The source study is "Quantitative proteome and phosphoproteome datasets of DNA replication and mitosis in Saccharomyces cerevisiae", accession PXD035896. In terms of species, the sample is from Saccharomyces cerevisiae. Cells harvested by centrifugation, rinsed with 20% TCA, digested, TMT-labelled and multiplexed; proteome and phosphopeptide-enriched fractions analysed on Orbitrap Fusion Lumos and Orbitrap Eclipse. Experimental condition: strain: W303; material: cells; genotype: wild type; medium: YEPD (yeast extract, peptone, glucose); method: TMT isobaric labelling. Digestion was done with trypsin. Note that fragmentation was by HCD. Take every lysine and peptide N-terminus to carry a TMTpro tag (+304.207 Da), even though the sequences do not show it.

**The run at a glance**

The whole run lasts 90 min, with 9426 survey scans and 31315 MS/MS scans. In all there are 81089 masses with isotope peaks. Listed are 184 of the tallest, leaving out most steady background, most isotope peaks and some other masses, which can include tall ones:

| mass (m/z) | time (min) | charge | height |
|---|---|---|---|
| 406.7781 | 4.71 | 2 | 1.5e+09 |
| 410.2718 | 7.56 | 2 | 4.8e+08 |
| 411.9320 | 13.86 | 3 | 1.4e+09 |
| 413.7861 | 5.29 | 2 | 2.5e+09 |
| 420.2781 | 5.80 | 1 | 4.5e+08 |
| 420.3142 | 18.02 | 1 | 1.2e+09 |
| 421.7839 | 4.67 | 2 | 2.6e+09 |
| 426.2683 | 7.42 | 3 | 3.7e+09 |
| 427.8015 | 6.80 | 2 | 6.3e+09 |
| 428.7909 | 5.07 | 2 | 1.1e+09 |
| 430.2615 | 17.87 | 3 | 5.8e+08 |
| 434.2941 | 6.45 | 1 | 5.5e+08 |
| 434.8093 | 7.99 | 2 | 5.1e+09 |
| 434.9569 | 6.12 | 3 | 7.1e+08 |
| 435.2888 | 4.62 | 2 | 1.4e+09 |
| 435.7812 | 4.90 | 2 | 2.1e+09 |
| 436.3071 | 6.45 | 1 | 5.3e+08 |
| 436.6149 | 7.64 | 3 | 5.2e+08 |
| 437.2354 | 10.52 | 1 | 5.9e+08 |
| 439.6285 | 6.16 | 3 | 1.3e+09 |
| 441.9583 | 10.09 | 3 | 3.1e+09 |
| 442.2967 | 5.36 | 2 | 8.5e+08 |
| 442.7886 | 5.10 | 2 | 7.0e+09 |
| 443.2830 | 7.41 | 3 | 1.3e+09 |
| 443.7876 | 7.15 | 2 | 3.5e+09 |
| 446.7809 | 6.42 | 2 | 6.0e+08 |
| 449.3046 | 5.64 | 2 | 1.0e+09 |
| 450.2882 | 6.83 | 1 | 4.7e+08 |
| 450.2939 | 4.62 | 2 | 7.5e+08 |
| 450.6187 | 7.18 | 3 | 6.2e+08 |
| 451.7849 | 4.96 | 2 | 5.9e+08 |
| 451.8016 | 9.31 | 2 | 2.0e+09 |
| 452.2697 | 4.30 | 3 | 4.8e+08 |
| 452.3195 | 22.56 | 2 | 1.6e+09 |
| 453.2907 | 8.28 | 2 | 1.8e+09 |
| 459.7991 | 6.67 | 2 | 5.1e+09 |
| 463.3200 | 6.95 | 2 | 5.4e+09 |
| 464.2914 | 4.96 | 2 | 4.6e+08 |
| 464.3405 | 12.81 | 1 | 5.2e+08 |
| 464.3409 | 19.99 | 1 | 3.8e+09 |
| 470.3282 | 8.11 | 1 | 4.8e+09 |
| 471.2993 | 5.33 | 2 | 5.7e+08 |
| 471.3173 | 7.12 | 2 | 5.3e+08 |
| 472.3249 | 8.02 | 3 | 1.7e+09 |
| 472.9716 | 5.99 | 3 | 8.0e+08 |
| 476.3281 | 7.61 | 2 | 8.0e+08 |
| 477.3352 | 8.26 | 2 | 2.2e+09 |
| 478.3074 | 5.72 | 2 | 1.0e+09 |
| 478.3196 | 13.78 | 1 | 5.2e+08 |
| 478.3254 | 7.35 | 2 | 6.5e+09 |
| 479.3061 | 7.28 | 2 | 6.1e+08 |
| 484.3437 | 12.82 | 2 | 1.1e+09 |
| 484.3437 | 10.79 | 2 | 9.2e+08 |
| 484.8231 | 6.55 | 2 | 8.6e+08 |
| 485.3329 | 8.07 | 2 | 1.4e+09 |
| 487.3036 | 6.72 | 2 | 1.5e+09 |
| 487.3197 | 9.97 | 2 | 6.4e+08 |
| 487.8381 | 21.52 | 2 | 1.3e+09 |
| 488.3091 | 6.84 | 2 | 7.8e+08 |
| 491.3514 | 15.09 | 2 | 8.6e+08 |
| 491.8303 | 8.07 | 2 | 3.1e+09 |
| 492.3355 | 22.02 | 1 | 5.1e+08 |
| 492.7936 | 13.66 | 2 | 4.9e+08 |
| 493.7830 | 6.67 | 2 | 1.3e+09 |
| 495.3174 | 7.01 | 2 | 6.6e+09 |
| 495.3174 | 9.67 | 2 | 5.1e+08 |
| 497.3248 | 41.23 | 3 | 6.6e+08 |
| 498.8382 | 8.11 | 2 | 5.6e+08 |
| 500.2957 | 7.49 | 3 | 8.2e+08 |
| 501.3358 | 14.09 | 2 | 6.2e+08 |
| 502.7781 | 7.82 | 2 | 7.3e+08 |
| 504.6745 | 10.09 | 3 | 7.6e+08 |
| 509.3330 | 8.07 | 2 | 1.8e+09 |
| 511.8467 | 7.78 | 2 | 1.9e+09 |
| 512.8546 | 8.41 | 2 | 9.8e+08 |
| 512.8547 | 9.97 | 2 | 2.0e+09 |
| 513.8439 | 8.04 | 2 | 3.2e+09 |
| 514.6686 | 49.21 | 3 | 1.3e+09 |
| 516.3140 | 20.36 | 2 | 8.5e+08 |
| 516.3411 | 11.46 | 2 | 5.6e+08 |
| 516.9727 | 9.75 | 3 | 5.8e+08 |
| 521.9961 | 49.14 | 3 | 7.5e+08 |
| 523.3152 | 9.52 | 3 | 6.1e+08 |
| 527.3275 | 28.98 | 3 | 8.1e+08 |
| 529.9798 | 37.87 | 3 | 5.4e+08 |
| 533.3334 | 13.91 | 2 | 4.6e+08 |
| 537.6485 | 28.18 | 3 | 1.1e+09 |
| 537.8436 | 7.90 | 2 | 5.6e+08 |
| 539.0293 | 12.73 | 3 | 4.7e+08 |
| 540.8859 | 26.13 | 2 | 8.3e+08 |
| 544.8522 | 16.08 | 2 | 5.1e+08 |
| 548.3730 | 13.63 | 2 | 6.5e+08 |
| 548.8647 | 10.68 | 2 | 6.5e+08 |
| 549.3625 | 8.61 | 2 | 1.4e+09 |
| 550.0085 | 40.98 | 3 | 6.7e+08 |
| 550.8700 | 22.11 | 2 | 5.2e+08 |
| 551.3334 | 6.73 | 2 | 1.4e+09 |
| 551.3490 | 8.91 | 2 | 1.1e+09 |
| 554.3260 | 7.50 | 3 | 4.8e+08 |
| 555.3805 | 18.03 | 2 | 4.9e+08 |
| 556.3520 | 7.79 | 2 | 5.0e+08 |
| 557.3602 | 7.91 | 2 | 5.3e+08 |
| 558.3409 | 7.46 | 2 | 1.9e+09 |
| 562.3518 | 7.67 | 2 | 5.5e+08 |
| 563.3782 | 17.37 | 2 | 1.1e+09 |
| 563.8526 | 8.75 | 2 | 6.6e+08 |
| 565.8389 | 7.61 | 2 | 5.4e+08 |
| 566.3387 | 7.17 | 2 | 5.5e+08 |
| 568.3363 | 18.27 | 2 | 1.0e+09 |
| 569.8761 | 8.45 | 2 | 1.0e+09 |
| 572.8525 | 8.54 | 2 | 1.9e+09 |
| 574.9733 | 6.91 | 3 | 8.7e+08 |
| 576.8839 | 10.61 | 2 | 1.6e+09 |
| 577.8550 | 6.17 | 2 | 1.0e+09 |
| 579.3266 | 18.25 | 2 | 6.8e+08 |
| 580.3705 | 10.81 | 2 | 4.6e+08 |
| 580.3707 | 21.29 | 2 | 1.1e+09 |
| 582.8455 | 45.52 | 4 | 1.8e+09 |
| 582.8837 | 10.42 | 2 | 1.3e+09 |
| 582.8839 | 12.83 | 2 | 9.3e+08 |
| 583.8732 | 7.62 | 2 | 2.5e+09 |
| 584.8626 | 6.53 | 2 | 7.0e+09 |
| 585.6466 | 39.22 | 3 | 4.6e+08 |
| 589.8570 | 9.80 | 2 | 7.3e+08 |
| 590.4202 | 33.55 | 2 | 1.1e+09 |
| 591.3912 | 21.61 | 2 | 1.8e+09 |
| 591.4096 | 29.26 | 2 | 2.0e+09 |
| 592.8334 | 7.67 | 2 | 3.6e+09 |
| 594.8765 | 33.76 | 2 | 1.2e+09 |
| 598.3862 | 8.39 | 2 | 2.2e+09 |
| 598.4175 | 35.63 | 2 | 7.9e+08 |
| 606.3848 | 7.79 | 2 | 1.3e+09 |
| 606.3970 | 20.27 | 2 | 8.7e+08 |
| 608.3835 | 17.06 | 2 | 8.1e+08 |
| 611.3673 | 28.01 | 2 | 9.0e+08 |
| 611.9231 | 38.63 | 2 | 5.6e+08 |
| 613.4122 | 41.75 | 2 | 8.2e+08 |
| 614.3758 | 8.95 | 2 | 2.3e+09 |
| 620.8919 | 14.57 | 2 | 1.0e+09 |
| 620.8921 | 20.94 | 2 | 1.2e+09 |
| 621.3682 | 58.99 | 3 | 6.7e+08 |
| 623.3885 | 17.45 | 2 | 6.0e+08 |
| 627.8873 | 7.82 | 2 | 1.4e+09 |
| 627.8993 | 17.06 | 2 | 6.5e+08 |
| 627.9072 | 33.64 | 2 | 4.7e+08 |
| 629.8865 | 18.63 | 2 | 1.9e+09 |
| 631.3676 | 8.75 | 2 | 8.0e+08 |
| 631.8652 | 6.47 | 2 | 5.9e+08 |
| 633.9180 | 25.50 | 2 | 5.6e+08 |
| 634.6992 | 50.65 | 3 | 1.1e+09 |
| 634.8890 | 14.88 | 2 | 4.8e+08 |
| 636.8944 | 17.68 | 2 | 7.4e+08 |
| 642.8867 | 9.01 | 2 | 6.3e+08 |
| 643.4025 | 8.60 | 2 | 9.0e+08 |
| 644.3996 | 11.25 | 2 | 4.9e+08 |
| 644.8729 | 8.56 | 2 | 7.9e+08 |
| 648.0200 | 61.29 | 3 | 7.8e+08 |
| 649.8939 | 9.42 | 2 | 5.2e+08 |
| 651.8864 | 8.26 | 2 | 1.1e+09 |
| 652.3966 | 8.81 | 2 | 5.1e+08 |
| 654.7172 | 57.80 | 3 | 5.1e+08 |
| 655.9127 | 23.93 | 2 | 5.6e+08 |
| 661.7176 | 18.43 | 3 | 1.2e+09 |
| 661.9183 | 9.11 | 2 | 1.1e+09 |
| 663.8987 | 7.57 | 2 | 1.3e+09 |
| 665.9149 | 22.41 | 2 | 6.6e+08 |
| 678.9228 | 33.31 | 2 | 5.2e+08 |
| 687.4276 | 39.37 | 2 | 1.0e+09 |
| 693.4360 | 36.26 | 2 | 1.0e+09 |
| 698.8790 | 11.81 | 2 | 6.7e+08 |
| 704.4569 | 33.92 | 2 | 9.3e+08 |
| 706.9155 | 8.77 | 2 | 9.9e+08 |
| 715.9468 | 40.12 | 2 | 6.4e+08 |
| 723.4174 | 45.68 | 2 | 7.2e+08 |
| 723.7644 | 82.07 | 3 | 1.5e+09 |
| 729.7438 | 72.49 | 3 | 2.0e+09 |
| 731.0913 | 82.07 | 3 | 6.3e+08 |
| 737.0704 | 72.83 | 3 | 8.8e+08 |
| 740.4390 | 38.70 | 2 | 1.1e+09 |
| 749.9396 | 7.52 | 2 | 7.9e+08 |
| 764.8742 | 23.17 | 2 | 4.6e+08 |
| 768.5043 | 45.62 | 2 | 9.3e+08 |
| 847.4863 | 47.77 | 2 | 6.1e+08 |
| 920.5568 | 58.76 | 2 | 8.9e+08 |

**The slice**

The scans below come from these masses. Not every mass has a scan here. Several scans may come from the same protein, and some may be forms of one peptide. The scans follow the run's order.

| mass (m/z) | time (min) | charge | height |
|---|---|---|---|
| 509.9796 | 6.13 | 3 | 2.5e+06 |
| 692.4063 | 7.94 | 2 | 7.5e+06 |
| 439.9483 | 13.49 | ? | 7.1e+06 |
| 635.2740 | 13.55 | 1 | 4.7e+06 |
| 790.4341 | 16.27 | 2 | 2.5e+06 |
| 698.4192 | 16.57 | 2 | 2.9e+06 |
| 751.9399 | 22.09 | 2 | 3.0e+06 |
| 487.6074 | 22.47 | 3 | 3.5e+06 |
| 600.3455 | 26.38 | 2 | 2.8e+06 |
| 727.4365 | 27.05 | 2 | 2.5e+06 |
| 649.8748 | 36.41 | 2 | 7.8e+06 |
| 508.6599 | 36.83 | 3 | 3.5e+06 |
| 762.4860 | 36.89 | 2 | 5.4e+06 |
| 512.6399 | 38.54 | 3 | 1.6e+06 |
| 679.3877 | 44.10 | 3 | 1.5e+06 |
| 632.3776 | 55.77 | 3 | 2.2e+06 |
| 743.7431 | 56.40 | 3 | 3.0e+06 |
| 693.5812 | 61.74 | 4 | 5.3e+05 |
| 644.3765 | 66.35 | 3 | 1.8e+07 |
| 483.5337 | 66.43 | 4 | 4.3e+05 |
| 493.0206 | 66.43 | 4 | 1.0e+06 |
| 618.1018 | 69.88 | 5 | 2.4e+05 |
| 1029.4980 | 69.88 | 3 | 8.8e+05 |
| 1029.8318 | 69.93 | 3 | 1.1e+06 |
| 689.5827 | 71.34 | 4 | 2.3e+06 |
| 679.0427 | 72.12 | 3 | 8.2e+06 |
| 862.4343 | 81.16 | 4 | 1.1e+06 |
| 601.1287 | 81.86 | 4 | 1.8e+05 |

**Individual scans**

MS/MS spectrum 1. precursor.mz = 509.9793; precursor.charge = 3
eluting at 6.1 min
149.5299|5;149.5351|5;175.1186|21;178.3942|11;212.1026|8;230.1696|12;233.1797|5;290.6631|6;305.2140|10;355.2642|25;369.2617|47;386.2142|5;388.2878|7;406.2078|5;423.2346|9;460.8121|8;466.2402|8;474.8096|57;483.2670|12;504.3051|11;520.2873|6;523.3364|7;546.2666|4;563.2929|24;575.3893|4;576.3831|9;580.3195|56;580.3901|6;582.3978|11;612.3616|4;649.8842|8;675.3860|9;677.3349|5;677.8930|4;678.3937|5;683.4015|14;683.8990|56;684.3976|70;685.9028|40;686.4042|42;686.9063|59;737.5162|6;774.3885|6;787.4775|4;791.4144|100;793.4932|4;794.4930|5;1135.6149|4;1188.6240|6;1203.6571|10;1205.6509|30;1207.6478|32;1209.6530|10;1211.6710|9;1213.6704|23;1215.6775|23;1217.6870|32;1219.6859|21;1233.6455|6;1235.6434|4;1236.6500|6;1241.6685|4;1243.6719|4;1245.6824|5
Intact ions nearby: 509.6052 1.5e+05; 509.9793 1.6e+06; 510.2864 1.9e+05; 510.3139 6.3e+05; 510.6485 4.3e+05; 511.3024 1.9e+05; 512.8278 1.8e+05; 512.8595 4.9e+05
Candidate peptides:
1) KPNPPPNR (very strong)
Peaks accounted for: y1 = 175.1186, y5(2+) = 290.6631, intact tag = 305.2140, b1(2+) = 369.2617, y3 = 386.2142, internal PNPP = 406.2078, y4-NH3 = 466.2402, b3(2+) = 474.8096, y4 = 483.2670, p-NH3(3+) = 504.3051, b4(2+) = 523.3364, y5-NH3 = 563.2929, y5 = 580.3195, y6-NH3 = 677.3349, b1 = 737.5162, y7-NH3 = 774.3885, y7 = 791.4144

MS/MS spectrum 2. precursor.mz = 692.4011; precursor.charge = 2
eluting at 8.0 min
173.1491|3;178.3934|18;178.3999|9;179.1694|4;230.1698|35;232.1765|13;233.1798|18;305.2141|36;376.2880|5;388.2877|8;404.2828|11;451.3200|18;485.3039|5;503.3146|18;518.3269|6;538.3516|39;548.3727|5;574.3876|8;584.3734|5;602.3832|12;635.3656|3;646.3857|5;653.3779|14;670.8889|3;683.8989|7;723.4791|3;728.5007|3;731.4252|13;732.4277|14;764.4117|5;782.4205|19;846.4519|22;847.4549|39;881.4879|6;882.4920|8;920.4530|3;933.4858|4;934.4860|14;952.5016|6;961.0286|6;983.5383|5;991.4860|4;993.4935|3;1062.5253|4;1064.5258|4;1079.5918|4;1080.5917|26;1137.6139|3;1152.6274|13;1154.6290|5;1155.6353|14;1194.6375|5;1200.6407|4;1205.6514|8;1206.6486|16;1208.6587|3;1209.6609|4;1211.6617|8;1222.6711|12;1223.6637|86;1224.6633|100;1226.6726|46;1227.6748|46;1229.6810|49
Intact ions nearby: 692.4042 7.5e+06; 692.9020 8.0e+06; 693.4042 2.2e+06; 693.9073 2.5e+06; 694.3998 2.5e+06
Candidate peptides:
1) PTVEDSK (very strong)
Peaks accounted for: intact tag = 305.2141, y1 = 451.3200, b2-H2O = 485.3039, b2 = 503.3146, y2 = 538.3516, a3 = 574.3876, b3-H2O = 584.3734, b3 = 602.3832, y3-H2O = 635.3656, y3 = 653.3779, b4 = 731.4252, y4-H2O = 764.4117, y4 = 782.4205, b5 = 846.4519, y5 = 881.4879, b6 = 933.4858

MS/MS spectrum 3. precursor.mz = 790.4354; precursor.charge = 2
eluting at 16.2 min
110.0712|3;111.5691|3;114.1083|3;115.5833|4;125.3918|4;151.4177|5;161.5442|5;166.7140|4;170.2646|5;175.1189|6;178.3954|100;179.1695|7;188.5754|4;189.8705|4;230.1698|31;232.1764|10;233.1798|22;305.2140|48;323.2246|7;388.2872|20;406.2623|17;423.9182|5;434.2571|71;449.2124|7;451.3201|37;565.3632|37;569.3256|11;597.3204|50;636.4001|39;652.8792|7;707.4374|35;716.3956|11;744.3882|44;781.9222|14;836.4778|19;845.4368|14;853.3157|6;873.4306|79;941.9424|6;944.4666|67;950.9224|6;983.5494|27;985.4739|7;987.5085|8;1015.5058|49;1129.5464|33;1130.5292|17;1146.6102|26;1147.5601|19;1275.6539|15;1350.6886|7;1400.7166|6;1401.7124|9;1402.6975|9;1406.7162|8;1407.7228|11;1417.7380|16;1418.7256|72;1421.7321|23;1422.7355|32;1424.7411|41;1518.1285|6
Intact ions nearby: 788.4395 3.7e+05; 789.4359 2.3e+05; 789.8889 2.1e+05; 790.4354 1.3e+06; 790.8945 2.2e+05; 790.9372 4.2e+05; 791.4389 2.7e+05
Candidate peptides:
1) EYFEAANK (very strong)
Peaks accounted for: intact tag = 305.2140, a1 = 406.2623, b1 = 434.2571, y1 = 451.3201, y2 = 565.3632, a2 = 569.3256, b2 = 597.3204, y3 = 636.4001, y4 = 707.4374, a3 = 716.3956, b3 = 744.3882, p-NH3(2+) = 781.9222, y5 = 836.4778, a4 = 845.4368, b4 = 873.4306, b5 = 944.4666, y6 = 983.5494, a6 = 987.5085, b6 = 1015.5058, b7 = 1129.5464, y7 = 1146.6102

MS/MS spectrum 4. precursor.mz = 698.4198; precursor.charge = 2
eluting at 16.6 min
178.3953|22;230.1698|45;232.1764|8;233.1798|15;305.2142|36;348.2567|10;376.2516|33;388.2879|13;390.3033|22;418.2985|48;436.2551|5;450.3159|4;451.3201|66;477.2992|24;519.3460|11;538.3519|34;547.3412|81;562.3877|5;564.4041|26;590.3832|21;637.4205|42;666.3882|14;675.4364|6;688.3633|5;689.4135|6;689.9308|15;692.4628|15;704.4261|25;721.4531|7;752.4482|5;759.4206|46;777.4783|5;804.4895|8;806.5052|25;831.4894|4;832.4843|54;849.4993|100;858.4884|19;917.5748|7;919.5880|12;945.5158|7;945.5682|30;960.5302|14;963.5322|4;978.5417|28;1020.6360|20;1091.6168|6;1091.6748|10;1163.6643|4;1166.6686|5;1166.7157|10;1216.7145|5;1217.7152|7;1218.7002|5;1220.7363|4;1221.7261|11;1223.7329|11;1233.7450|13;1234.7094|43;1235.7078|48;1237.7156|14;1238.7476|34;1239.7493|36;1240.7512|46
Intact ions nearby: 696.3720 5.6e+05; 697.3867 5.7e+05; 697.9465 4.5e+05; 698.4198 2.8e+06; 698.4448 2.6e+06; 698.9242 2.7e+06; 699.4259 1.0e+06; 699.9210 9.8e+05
Candidate peptides:
1) LEPDVSK (very strong)
Peaks accounted for: intact tag = 305.2142, a1 = 390.3033, b1 = 418.2985, y1 = 451.3201, a2 = 519.3460, y2 = 538.3519, b2 = 547.3412, y3 = 637.4205, p-H2O(2+) = 689.4135, y4 = 752.4482, b4 = 759.4206, y5-H2O = 831.4894, y5 = 849.4993, b5 = 858.4884, b6 = 945.5158, y6-H2O = 960.5302, y6 = 978.5417

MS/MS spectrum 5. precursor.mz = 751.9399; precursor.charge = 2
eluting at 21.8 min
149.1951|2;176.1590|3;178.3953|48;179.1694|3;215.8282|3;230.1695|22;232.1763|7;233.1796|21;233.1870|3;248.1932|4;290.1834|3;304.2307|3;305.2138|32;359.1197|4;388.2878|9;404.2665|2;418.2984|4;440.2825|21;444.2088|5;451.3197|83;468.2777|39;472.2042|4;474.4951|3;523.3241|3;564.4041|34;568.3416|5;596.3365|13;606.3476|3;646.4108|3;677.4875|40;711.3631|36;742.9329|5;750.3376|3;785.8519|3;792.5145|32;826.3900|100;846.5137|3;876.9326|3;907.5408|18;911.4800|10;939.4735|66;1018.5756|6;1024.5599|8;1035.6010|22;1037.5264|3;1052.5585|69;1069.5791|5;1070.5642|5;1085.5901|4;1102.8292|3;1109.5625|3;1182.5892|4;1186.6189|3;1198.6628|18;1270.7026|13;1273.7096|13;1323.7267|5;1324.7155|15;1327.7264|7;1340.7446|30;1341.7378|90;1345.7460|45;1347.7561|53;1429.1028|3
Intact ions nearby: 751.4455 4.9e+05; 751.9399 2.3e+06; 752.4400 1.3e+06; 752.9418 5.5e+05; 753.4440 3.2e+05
Candidate peptides:
1) YQDDLIK (very strong)
Peaks accounted for: intact tag = 305.2138, internal QDD = 359.1197, a1 = 440.2825, y1 = 451.3197, b1 = 468.2777, internal QDDL = 472.2042, y2 = 564.4041, a2 = 568.3416, b2 = 596.3365, y3 = 677.4875, b3 = 711.3631, p-H2O(2+) = 742.9329, y4 = 792.5145, b4 = 826.3900, y5 = 907.5408, a5 = 911.4800, b5 = 939.4735, y6-NH3 = 1018.5756, a6 = 1024.5599, y6 = 1035.6010, b6 = 1052.5585

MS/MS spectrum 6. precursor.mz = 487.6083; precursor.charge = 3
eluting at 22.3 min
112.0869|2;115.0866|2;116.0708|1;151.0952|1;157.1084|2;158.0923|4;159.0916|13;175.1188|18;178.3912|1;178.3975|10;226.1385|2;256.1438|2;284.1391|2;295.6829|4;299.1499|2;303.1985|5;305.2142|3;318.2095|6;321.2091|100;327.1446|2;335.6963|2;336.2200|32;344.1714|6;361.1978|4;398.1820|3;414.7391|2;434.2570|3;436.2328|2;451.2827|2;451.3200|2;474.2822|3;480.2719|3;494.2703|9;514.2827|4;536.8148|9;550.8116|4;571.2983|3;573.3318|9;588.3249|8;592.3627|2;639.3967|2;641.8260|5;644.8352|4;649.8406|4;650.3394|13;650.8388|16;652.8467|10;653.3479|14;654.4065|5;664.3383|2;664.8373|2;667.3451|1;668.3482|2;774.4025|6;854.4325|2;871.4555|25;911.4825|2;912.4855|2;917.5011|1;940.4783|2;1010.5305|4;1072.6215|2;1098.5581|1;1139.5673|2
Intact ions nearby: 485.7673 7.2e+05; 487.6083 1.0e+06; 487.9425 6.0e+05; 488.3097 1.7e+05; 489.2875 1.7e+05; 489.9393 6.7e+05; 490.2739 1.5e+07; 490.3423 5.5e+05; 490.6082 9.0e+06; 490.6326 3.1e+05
Candidate peptides:
1) ERPWNIWR (very strong)
Peaks accounted for: imm(R-NH3) = 112.0869, y1-H2O = 157.1084, y1-NH3 = 158.0923, imm(W) = 159.0916, y1 = 175.1188, b2(2+) = 295.6829, intact tag = 305.2142, b3-NH3(2+) = 335.6963, y2-NH3 = 344.1714, y2 = 361.1978, internal PWN = 398.1820, b1 = 434.2570, y6(2+) = 436.2328, y3 = 474.2822, b5(2+) = 494.2703, y7(2+) = 514.2827, b6(2+) = 550.8116, y4-NH3 = 571.2983, b2-NH3 = 573.3318, y4 = 588.3249, y5 = 774.4025, y6-NH3 = 854.4325, y6 = 871.4555, y7-NH3 = 1010.5305

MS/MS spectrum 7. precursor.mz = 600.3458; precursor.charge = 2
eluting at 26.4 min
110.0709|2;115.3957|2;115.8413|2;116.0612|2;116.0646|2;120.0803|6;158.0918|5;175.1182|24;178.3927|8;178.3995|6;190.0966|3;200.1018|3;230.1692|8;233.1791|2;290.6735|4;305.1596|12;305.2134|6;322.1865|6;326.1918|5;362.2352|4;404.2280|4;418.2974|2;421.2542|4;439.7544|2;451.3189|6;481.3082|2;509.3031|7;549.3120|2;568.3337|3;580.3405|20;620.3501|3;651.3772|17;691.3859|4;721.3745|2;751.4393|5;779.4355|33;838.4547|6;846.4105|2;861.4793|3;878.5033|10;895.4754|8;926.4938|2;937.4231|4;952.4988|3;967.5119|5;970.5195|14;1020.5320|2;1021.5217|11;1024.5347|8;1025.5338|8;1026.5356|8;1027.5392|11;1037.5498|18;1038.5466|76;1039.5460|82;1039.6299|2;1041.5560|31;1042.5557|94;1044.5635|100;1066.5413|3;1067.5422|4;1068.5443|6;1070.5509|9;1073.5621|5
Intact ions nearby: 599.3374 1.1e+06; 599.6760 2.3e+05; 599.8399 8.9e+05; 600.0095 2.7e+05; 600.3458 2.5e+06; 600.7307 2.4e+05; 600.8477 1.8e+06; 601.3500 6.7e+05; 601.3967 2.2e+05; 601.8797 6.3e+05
Candidate peptides:
1) GFAAQVFR (very strong)
Peaks accounted for: imm(F) = 120.0803, y1-NH3 = 158.0918, y1 = 175.1182, y2-NH3 = 305.1596, intact tag = 305.2134, y2 = 322.1865, b1 = 362.2352, y3-NH3 = 404.2280, y3 = 421.2542, a2 = 481.3082, b2 = 509.3031, y4 = 549.3120, b3 = 580.3405, y5 = 620.3501, b4 = 651.3772, y6 = 691.3859, a5 = 751.4393, b5 = 779.4355, y7 = 838.4547, b6-NH3 = 861.4793, b6 = 878.5033

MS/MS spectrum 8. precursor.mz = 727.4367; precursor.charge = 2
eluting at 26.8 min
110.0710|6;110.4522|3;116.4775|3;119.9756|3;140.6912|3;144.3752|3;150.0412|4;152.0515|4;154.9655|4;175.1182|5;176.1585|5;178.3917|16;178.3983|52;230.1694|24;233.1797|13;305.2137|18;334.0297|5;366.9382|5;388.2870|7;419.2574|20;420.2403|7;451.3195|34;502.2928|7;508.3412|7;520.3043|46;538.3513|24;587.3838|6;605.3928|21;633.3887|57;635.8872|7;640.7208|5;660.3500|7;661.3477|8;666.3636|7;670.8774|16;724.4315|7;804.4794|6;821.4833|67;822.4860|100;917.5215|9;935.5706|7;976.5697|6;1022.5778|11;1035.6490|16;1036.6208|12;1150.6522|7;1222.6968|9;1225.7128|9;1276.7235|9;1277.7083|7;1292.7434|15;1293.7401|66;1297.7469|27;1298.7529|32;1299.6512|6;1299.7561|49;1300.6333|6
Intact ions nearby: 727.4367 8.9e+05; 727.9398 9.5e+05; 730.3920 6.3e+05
Candidate peptides:
1) NTLPWSK (very strong)
Peaks accounted for: intact tag = 305.2137, b1 = 419.2574, y1 = 451.3195, b2-H2O = 502.2928, b2 = 520.3043, y2 = 538.3513, a3 = 605.3928, b3 = 633.3887, y3 = 724.4315, y4 = 821.4833

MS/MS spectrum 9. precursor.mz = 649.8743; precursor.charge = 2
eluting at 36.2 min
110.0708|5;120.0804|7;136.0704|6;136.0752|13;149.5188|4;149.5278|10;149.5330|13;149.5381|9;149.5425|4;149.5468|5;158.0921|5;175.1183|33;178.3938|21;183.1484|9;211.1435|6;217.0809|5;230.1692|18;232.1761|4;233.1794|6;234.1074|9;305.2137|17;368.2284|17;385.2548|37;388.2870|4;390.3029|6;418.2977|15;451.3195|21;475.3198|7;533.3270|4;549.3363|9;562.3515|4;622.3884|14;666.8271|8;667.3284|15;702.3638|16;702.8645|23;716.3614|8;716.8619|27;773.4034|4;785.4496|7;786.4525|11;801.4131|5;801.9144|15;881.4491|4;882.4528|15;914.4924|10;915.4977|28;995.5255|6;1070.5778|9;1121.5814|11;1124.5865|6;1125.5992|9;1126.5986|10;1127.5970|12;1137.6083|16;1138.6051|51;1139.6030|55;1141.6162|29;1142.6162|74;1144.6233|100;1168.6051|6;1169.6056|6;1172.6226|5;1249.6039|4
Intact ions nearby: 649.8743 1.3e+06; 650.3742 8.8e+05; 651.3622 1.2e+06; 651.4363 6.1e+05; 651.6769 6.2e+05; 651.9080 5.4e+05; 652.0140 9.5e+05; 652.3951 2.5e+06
Candidate peptides:
1) LGFYEPIR (very strong)
Peaks accounted for: imm(F) = 120.0804, imm(Y) = 136.0752, y1-NH3 = 158.0921, y1 = 175.1183, intact tag = 305.2137, y3-NH3 = 368.2284, y3 = 385.2548, a1 = 390.3029, b1 = 418.2977, b2 = 475.3198, b3 = 622.3884, b4 = 785.4496, y7 = 881.4491, b5 = 914.4924

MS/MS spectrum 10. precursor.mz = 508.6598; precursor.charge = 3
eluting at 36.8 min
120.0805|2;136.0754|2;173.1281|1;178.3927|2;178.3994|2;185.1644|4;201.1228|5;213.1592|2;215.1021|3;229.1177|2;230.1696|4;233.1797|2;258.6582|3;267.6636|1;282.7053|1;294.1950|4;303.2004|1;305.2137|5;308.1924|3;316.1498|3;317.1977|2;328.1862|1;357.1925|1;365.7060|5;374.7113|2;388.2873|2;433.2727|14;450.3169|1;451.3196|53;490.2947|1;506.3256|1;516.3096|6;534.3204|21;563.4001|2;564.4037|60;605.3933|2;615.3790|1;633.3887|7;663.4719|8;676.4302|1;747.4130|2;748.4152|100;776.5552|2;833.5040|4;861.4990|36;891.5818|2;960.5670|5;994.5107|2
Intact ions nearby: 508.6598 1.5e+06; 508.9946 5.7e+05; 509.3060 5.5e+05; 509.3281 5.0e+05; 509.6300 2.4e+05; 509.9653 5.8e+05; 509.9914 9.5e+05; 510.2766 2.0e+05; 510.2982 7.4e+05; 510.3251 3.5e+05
Candidate peptides:
1) QTVDLVLK (very strong)
Peaks accounted for: internal TV-CO = 173.1281, internal LV-CO = 185.1644, internal TV = 201.1228, internal LV = 213.1592, internal VD = 215.1021, internal DL = 229.1177, y2(2+) = 282.7053, intact tag = 305.2137, internal TVD = 316.1498, internal VDL = 328.1862, b1 = 433.2727, y1 = 451.3196, a2 = 506.3256, b2-H2O = 516.3096, b2 = 534.3204, y2 = 564.4037, a3 = 605.3933, b3-H2O = 615.3790, b3 = 633.3887, y3 = 663.4719, b4 = 748.4152, y4 = 776.5552, a5 = 833.5040, b5 = 861.4990, y5 = 891.5818, b6 = 960.5670

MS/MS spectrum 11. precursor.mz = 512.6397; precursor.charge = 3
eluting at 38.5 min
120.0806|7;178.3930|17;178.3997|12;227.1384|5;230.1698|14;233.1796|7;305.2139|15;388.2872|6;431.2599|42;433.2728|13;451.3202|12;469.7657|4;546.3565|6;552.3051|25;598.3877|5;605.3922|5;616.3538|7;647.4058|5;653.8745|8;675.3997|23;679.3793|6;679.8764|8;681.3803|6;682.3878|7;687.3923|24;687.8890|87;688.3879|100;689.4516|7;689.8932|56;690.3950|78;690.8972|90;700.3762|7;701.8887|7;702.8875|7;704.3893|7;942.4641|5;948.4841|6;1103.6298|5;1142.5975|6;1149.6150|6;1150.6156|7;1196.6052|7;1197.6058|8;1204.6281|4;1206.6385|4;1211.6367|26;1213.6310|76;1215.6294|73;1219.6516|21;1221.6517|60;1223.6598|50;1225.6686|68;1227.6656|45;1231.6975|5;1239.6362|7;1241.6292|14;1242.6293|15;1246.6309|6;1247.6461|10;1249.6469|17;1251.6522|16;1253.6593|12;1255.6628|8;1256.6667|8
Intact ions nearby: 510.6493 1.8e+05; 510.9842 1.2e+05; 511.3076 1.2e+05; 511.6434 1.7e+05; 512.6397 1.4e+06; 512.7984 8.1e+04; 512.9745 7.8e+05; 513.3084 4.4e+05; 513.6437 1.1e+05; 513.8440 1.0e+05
Candidate peptides: no confident match

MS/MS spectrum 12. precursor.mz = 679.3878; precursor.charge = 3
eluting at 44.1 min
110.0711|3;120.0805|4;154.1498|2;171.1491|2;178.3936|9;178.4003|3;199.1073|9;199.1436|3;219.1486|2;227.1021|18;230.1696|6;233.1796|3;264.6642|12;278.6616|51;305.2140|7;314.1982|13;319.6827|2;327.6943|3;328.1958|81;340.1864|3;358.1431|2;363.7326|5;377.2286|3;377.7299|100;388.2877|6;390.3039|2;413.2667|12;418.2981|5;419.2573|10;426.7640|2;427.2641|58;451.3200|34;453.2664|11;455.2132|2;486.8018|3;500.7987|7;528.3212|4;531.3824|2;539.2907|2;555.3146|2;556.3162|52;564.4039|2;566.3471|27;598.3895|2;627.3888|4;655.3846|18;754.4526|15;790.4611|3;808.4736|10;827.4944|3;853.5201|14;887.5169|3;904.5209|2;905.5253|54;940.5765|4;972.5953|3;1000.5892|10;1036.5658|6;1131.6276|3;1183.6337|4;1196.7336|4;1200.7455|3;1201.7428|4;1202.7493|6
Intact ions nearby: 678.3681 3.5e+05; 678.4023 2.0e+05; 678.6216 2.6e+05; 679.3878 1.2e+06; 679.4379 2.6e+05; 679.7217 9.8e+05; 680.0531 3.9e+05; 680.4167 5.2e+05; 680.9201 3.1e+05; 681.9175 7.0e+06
Candidate peptides:
1) NHVVVFMPEIDK (very strong)
Peaks accounted for: imm(H) = 110.0711, imm(F) = 120.0805, internal VV-CO = 171.1491, internal PE-CO = 199.1073, internal VV = 199.1436, internal PE = 227.1021, b2(2+) = 278.6616, intact tag = 305.2140, b3-NH3(2+) = 319.6827, b3(2+) = 328.1958, internal PEI = 340.1864, internal MPE = 358.1431, b4(2+) = 377.7299, b1 = 419.2573, b5(2+) = 427.2641, y1 = 451.3200, y5(2+) = 453.2664, internal PEID = 455.2132, b6(2+) = 500.7987, a2 = 528.3212, b2-NH3 = 539.2907, b2 = 556.3162, y2 = 566.3471, a3 = 627.3888, b3 = 655.3846, b4 = 754.4526, y4-H2O = 790.4611, y4 = 808.4736, b5 = 853.5201, y5-H2O = 887.5169, y5 = 905.5253, a6 = 972.5953, b6 = 1000.5892, y6 = 1036.5658, b7 = 1131.6276, y7 = 1183.6337

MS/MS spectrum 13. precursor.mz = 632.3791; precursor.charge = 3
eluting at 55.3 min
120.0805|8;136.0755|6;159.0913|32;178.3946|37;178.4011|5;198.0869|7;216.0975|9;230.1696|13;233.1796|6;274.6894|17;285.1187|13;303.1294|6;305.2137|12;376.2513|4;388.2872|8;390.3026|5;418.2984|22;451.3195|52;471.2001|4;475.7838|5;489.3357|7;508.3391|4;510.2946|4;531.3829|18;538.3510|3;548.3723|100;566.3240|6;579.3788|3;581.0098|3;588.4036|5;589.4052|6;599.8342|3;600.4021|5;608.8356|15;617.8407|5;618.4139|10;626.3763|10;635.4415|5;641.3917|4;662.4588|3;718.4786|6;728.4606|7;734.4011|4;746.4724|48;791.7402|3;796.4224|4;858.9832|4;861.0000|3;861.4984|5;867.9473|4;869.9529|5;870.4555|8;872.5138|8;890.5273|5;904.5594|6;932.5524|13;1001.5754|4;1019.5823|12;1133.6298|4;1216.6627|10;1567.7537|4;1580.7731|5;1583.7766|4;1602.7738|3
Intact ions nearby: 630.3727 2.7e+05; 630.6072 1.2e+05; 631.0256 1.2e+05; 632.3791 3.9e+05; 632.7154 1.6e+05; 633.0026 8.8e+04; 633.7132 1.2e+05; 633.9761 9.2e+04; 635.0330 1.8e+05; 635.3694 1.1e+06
Candidate peptides:
1) ILSQWSNTIPK (very strong)
Peaks accounted for: imm(W) = 159.0913, internal SQ-H2O = 198.0869, internal SQ = 216.0975, y2(2+) = 274.6894, internal SNT-H2O = 285.1187, internal SNT = 303.1294, intact tag = 305.2137, a1 = 390.3026, b1 = 418.2984, y1 = 451.3195, b2 = 531.3829, y2 = 548.3723, y7-H2O(2+) = 566.3240, b3-H2O = 600.4021, b3 = 618.4139, p-H2O(3+) = 626.3763, a4 = 718.4786, b4-H2O = 728.4606, b4 = 746.4724, a5 = 904.5594, b5 = 932.5524, b6-H2O = 1001.5754, b6 = 1019.5823, b7 = 1133.6298, b8-H2O = 1216.6627

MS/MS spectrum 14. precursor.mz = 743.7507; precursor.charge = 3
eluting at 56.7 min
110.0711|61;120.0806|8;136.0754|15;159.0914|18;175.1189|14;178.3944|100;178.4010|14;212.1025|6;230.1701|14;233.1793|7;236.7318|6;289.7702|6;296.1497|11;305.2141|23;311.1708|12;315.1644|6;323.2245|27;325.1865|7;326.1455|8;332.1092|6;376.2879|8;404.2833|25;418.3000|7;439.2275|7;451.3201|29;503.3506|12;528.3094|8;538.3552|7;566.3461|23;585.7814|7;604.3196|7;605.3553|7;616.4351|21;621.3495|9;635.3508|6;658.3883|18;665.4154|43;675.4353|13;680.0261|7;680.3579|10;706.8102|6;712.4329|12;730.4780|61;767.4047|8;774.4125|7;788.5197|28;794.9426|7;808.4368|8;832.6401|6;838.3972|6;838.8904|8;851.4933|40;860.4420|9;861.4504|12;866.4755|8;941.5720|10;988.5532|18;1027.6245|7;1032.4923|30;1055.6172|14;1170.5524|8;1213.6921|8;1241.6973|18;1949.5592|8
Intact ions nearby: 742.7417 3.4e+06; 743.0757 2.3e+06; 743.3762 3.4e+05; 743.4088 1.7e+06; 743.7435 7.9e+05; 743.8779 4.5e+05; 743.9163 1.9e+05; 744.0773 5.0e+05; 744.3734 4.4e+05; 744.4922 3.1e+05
Candidate peptides:
1) VVLNPNNWHWVDK (very strong)
Peaks accounted for: imm(H) = 110.0711, imm(W) = 159.0914, internal NP = 212.1025, intact tag = 305.2141, internal LNP = 325.1865, internal NPN = 326.1455, a1 = 376.2879, b1 = 404.2833, internal LNPN = 439.2275, y1 = 451.3201, b2 = 503.3506, y2 = 566.3461, b3 = 616.4351, y3 = 665.4154, b4 = 730.4780, b10-NH3(2+) = 774.4125, y4 = 851.4933, b6 = 941.5720, y5 = 988.5532, a7 = 1027.6245, b7 = 1055.6172, b8 = 1241.6973

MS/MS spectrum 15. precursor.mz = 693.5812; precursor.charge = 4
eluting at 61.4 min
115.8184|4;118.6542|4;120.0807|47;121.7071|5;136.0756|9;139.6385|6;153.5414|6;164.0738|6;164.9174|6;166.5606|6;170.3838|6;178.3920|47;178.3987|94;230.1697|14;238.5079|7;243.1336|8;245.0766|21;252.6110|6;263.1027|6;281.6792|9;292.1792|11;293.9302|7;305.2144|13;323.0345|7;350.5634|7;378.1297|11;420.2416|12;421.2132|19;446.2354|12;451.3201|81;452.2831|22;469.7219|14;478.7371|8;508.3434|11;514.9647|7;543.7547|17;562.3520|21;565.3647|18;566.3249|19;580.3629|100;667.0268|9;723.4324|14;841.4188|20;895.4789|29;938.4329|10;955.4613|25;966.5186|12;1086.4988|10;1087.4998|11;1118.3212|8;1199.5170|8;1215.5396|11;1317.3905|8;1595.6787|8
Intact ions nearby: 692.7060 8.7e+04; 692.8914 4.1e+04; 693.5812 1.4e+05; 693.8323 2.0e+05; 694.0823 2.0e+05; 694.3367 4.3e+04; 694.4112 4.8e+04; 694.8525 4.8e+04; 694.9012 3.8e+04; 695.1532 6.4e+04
Candidate peptides:
1) FNQM[+15.9949]NMEEDEFDDLLEK (very strong)
Peaks accounted for: imm(F) = 120.0807, internal LE = 243.1336, internal ED = 245.0766, internal FD = 263.1027, y2-H2O(2+) = 281.6792, intact tag = 305.2144, internal FDD = 378.1297, y1 = 451.3201, b1 = 452.2831, y2-H2O = 562.3520, b2 = 566.3249, y2 = 580.3629, b4 = 841.4188, b5-NH3 = 938.4329, b5 = 955.4613, b6 = 1086.4988, b6 M+1 = 1087.4998, b7 = 1215.5396

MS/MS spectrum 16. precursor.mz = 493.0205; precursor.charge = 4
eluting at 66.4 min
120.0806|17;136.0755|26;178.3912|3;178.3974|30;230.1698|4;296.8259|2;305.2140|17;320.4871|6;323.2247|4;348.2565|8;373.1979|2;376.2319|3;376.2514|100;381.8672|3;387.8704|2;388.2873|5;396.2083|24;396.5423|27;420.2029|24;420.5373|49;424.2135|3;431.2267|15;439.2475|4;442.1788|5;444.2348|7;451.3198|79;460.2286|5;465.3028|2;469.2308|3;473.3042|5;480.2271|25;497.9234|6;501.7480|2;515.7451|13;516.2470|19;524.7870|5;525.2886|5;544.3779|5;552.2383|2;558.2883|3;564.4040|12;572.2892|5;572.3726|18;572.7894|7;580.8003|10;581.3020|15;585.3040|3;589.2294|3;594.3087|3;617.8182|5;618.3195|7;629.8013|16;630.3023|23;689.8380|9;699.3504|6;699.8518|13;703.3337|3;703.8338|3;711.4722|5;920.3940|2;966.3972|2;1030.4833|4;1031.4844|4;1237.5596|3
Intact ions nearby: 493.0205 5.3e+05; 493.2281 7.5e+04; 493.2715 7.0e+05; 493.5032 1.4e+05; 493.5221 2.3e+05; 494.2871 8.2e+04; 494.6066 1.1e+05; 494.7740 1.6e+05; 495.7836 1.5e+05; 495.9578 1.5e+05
Candidate peptides:
1) APVYADAIDFIK with a calcium ion in place of two protons (+37.947 Da) (unlocalised) (strong)
Peaks accounted for: imm(F) = 120.0806, imm(Y) = 136.0755, intact tag = 305.2140, a1 = 348.2565, b1 = 376.2514, internal PVYA = 431.2267, y1 = 451.3198, b2 = 473.3042, a3 = 544.3779, y2 = 564.4040, b3 = 572.3726, y8(2+) = 617.8182, y9(2+) = 699.3504, y3 = 711.4722, b7 = 1030.4833, b7 M+1 = 1031.4844

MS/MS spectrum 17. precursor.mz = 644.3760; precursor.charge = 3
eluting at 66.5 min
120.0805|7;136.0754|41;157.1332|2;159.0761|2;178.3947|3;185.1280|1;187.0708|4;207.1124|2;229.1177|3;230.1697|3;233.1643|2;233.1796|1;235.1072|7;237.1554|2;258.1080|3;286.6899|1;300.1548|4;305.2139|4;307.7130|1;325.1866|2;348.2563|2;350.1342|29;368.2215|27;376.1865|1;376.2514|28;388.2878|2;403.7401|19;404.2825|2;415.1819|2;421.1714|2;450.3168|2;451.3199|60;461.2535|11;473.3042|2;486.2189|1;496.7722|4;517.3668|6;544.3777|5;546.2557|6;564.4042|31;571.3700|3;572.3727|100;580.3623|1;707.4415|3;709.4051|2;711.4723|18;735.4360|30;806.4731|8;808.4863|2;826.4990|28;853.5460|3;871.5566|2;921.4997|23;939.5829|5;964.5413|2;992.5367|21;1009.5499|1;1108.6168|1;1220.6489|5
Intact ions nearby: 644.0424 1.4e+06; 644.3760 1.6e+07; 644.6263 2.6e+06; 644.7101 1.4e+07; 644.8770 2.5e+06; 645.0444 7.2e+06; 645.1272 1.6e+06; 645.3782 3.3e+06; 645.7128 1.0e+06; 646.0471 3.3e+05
Compared with scan 16, the neutral mass is about 37.95 Da lighter. Recurring here: that scan's b1, b2, b3, y1, y2 and y3. Moved by the same mass: scan 16's b7 to 992.5367.
Candidate peptides:
1) APVYADAIDFIK (very strong)
Peaks accounted for: imm(F) = 120.0805, imm(Y) = 136.0754, internal AI-CO = 157.1332, internal AD-CO = 159.0761, internal AI = 185.1280, internal AD = 187.0708, internal YA-CO = 207.1124, internal ID = 229.1177, internal YA = 235.1072, internal ADA = 258.1080, internal DAI = 300.1548, intact tag = 305.2139, a1 = 348.2563, internal YAD = 350.1342, internal IDF = 376.1865, b1 = 376.2514, internal DAID = 415.1819, internal YADA = 421.1714, y1 = 451.3199, b2 = 473.3042, a3 = 544.3777, internal PVYAD = 546.2557, y2 = 564.4042, b3 = 572.3727, a4 = 707.4415, y3 = 711.4723, b4 = 735.4360, b5 = 806.4731, y4-H2O = 808.4863, y4 = 826.4990, b6 = 921.4997, y5 = 939.5829, a7 = 964.5413, b7 = 992.5367, y7-NH3 = 1108.6168, b9 = 1220.6489

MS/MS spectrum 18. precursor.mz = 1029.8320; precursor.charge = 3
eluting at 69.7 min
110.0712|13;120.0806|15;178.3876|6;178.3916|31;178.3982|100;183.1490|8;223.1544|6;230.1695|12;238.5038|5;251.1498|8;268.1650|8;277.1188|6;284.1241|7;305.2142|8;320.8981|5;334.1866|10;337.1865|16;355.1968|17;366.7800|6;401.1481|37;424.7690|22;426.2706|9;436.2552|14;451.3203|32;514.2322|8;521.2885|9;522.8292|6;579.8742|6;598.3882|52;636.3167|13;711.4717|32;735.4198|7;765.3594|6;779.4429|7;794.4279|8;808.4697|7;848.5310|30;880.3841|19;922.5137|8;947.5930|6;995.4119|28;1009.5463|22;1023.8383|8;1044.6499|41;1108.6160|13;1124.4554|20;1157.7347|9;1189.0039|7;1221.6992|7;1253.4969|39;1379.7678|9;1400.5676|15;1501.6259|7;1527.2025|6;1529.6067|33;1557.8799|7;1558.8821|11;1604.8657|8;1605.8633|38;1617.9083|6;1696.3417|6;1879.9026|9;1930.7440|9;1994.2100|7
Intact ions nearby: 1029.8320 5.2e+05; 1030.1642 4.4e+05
Candidate peptides:
1) SEDEDDEEFEPMGDIPVHLFK picked at isotope +1 (very strong)
Peaks accounted for: imm(H) = 110.0712, imm(F) = 120.0806, internal HL-CO = 223.1544, internal HL = 251.1498, internal EF = 277.1188, intact tag = 305.2142, internal PVH = 334.1866, internal PMGD = 401.1481, y4(2+) = 424.7690, y1 = 451.3203, internal PMGDI = 514.2322, b2 = 521.2885, y6(2+) = 522.8292, y2 = 598.3882, b3 = 636.3167, y3 = 711.4717, b4 = 765.3594, y11(2+) = 779.4429, y4 = 848.5310, b5 = 880.3841, y5 = 947.5930, b6 = 995.4119, y6 = 1044.6499, b7 = 1124.4554, y7 = 1157.7347, b8 = 1253.4969, b9 = 1400.5676, b10 = 1529.6067, y11 = 1557.8799, y11 M+1 = 1558.8821

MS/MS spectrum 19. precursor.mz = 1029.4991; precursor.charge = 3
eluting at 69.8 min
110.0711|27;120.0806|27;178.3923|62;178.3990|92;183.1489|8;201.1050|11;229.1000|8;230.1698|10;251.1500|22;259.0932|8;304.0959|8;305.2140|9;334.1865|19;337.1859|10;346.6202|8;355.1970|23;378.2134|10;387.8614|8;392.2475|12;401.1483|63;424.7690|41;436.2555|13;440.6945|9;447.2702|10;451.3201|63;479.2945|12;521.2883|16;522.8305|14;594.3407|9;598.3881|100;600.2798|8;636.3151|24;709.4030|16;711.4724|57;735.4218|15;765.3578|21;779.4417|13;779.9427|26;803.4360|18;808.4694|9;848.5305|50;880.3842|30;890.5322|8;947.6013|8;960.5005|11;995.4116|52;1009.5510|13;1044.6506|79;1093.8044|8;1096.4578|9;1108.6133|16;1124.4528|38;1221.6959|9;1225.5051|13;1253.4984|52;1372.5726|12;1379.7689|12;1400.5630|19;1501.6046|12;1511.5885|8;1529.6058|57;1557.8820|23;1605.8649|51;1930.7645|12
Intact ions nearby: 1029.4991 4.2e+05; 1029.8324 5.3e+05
Candidate peptides:
1) SEDEDDEEFEPMGDIPVHLFK (very strong)
Peaks accounted for: imm(H) = 110.0711, imm(F) = 120.0806, internal PM-CO = 201.1050, internal PM = 229.1000, internal HL = 251.1500, internal EE = 259.0932, internal MGD = 304.0959, intact tag = 305.2140, internal PVH = 334.1865, b1 = 392.2475, internal PMGD = 401.1483, y4(2+) = 424.7690, internal IPVH = 447.2702, y1 = 451.3201, b2 = 521.2883, y6(2+) = 522.8305, internal PVHLF = 594.3407, y2 = 598.3881, b3 = 636.3151, y3 = 711.4724, b4 = 765.3578, y11(2+) = 779.4417, y4 = 848.5305, b5 = 880.3842, y5 = 947.6013, b6 = 995.4116, y6 = 1044.6506, a7 = 1096.4578, b7 = 1124.4528, a8 = 1225.5051, b8 = 1253.4984, a9 = 1372.5726, b9 = 1400.5630, a10 = 1501.6046, b10-H2O = 1511.5885, b10 = 1529.6058, y11 = 1557.8820

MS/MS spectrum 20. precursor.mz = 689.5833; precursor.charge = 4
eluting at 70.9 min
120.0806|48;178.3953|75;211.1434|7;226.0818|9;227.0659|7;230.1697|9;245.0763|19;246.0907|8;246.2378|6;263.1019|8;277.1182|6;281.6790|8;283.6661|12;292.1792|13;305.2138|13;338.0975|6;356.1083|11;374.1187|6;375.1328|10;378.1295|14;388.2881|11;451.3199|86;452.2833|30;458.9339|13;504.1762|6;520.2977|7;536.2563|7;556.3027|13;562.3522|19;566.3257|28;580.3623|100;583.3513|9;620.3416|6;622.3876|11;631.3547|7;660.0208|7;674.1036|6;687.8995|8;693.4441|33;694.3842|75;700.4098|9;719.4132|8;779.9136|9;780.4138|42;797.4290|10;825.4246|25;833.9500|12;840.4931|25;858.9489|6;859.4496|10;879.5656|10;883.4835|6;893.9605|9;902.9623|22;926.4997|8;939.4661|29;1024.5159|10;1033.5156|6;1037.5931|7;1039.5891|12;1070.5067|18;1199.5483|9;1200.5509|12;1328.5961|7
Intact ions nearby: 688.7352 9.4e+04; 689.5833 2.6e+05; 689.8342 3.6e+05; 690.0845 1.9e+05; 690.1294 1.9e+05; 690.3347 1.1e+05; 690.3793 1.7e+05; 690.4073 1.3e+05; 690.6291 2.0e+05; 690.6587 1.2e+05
Relative to scan 15, this peptide measures about 15.99 Da lighter. Recurring here: that scan's b1, b2, y1 and y2. Shifted by that mass: scan 15's b4 to 825.4246, b5 to 939.4661, b6 to 1070.5067, b7 to 1199.5483.
Candidate peptides:
1) FNQMNMEEDEFDDLLEK (very strong)
Peaks accounted for: imm(F) = 120.0806, internal ED-H2O = 227.0659, internal ED = 245.0763, internal MN = 246.0907, internal FD = 263.1019, internal EF = 277.1182, y2-H2O(2+) = 281.6790, intact tag = 305.2138, internal EED-H2O = 356.1083, internal EED = 374.1187, internal NME = 375.1328, internal FDD = 378.1295, y1 = 451.3199, b1 = 452.2833, internal NMEE = 504.1762, y2-H2O = 562.3522, b2 = 566.3257, y2 = 580.3623, y3 = 693.4441, b3 = 694.3842, a4 = 797.4290, b4 = 825.4246, b5 = 939.4661, b6 = 1070.5067, b7 = 1199.5483, b7 M+1 = 1200.5509, b8 = 1328.5961

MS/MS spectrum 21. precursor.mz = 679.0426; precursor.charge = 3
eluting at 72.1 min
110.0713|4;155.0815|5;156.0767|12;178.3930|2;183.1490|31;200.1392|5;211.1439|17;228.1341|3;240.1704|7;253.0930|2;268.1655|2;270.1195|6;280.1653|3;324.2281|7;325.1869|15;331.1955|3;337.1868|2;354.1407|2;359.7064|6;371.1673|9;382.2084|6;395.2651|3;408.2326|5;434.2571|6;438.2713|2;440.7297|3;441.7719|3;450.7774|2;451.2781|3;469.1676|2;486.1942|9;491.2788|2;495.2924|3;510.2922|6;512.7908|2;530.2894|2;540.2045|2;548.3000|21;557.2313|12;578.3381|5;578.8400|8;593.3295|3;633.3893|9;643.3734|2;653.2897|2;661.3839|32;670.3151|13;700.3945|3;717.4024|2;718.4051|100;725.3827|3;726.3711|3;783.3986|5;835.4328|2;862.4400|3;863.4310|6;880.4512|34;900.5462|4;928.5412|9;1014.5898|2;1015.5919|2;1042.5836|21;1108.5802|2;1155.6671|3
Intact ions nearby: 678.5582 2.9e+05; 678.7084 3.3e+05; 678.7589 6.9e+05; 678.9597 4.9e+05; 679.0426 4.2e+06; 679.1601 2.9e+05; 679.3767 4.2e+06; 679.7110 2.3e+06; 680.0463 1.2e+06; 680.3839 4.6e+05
Candidate peptides:
1) EGGLGPINIPLLADTNH (very strong)
Peaks accounted for: imm(H) = 110.0713, internal GP = 155.0815, y1 = 156.0767, internal PI-CO = 183.1490, internal IN-CO = 200.1392, internal PI = 211.1439, internal IN = 228.1341, y2-NH3 = 253.0930, internal LGP = 268.1655, y2 = 270.1195, internal IPL = 324.2281, internal PIN = 325.1869, y3-NH3 = 354.1407, y3 = 371.1673, internal GPIN = 382.2084, internal PLLA = 395.2651, b1 = 434.2571, internal PINI = 438.2713, y8(2+) = 440.7297, y4-NH3 = 469.1676, y4 = 486.1942, b2 = 491.2788, internal PLLAD = 510.2922, b3-H2O = 530.2894, y5-NH3 = 540.2045, b3 = 548.3000, y5 = 557.2313, a4 = 633.3893, b4-H2O = 643.3734, y6-NH3 = 653.2897, b4 = 661.3839, y6 = 670.3151, b5-H2O = 700.3945, b5 = 718.4051, y7 = 783.3986, y8-H2O = 862.4400, y8-NH3 = 863.4310, y8 = 880.4512, a7 = 900.5462, b7 = 928.5412, a8 = 1014.5898, a8 M+1 = 1015.5919, b8 = 1042.5836, b9 = 1155.6671

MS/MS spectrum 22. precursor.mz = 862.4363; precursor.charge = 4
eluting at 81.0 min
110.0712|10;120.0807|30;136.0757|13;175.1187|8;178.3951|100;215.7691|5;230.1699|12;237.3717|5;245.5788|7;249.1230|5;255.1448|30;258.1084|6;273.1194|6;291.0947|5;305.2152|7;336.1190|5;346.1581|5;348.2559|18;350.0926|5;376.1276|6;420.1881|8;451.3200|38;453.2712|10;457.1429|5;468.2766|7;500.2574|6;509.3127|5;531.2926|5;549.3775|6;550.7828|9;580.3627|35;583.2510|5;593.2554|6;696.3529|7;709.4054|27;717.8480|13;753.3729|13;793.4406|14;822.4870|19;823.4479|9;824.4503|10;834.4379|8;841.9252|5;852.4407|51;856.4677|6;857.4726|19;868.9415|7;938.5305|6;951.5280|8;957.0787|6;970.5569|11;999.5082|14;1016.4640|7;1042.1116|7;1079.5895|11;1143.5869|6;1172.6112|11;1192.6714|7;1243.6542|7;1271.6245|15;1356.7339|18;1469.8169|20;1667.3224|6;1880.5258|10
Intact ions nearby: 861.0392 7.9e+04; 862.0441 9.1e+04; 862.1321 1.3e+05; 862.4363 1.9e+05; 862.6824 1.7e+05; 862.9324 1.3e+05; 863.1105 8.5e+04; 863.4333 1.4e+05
Candidate peptides:
1) FEDGVFTGNYVTGVEDGYIQELEEK (very strong)
Peaks accounted for: imm(F) = 120.0807, imm(Y) = 136.0757, internal TGN = 273.1194, intact tag = 305.2152, internal DGY = 336.1190, internal FTGN = 420.1881, y1 = 451.3200, y6-H2O(2+) = 531.2926, y2 = 580.3627, b3 = 696.3529, y3 = 709.4054, b4 = 753.3729, y4 = 822.4870, a5 = 824.4503, b5-H2O = 834.4379, b5 = 852.4407, y5 = 951.5280, b6 = 999.5082, y6 = 1079.5895, y7 = 1192.6714, b9 = 1271.6245

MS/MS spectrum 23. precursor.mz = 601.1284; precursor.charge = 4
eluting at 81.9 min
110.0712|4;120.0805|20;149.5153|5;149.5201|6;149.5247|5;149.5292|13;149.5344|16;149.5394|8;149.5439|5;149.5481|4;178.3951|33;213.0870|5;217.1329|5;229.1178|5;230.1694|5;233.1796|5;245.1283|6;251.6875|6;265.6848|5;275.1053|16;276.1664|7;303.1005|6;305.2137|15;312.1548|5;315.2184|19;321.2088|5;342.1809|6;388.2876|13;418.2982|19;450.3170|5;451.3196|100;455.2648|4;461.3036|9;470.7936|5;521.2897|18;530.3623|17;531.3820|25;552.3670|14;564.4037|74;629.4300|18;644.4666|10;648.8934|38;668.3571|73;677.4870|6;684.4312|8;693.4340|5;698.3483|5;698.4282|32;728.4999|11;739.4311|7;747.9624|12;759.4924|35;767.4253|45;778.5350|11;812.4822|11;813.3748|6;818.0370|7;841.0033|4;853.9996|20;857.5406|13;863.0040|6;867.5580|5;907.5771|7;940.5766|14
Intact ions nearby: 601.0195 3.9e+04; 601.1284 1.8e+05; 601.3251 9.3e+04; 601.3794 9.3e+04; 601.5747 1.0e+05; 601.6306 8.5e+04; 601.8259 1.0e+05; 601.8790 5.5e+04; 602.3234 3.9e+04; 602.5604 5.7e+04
Candidate peptides:
1) SEFVPKVVETLLK (very strong)
Peaks accounted for: imm(F) = 120.0805, internal VE = 229.1178, intact tag = 305.2137, y1 = 451.3196, b2 = 521.2897, internal PK = 530.3623, y2 = 564.4037, internal VPK = 629.4300, b6(2+) = 648.8934, b3 = 668.3571, y3 = 677.4870, b7(2+) = 698.4282, internal VPKV = 728.4999, a4 = 739.4311, b8(2+) = 747.9624, b4 = 767.4253, y4 = 778.5350, b9(2+) = 812.4822, y9(2+) = 818.0370, b10-H2O(2+) = 853.9996, internal PKVVE = 857.5406, b10(2+) = 863.0040, y5 = 907.5771

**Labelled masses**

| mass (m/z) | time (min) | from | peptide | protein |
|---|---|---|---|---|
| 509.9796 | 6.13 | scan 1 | KPNPPPNR | ACF4 |
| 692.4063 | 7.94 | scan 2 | PTVEDSK | TSA1 |
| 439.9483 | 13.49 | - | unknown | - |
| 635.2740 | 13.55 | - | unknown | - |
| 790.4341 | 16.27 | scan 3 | EYFEAANK | TSA1 |
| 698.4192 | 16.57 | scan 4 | LEPDVSK | ATX1 |
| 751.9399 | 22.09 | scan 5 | YQDDLIK | HCH1 |
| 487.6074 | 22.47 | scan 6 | ERPWNIWR | SHB17 |
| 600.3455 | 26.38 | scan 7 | GFAAQVFR | OAC1 |
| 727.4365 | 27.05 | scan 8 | NTLPWSK | HCH1 |
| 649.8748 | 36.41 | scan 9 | LGFYEPIR | OAC1 |
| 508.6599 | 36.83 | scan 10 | QTVDLVLK | SHB17 |
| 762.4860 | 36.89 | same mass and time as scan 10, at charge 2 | QTVDLVLK | SHB17 |
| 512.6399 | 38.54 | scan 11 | unknown | - |
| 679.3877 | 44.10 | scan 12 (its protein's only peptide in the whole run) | NHVVVFMPEIDK | URA7 (rests on one peptide) |
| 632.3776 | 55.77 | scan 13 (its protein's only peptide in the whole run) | ILSQWSNTIPK | YHC1 (rests on one peptide) |
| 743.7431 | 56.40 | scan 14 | VVLNPNNWHWVDK | HCH1 |
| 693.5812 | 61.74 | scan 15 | FNQM[+15.9949]NMEEDEFDDLLEK | ACF4 |
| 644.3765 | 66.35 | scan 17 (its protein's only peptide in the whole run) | APVYADAIDFIK | UTR4 (rests on one peptide) |
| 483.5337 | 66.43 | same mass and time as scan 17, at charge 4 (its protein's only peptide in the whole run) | APVYADAIDFIK | UTR4 (rests on one peptide) |
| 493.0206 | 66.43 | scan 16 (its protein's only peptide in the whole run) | APVYADAIDFIK and a calcium ion in place of two protons (+37.947 Da), position not fixed by the fragments | UTR4 (rests on one peptide) |
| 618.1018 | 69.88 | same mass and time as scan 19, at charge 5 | SEDEDDEEFEPMGDIPVHLFK | ACF4 |
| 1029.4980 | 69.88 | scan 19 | SEDEDDEEFEPMGDIPVHLFK | ACF4 |
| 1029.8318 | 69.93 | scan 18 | SEDEDDEEFEPMGDIPVHLFK picked at isotope +1 | ACF4 |
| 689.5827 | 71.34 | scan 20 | FNQMNMEEDEFDDLLEK | ACF4 |
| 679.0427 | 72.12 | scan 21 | EGGLGPINIPLLADTNH | TSA1 |
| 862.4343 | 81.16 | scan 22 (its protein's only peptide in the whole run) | FEDGVFTGNYVTGVEDGYIQELEEK | ADE4 (rests on one peptide) |
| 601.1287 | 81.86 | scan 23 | SEFVPKVVETLLK | HCH1 |

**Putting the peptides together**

- Scans 1, 15, 18, 19 and 20: 3 peptides of Assembly-complementing factor 4 (ACF4, P47129). These scans cover residues 189-196, 249-265 and 288-308 of its 309 residues.
- Scans 2, 3 and 21: 3 peptides of Peroxiredoxin TSA1 (TSA1, P34760). These scans cover residues 90-106 and 182-196 of its 196 residues.
- Scans 5, 8, 14 and 23: 4 peptides of Hsp90 co-chaperone HCH1 (HCH1, P53834). These scans cover residues 2-21 and 126-145 of its 153 residues.
- Scans 6 and 10: 2 peptides of Sedoheptulose 1,7-bisphosphatase (SHB17, P36136). These scans cover residues 72-79 and 125-132 of its 271 residues.
- Scans 7 and 9: 2 peptides of Mitochondrial oxaloacetate transport protein (OAC1, P32332). These scans cover residues 102-109 and 287-294 of its 324 residues.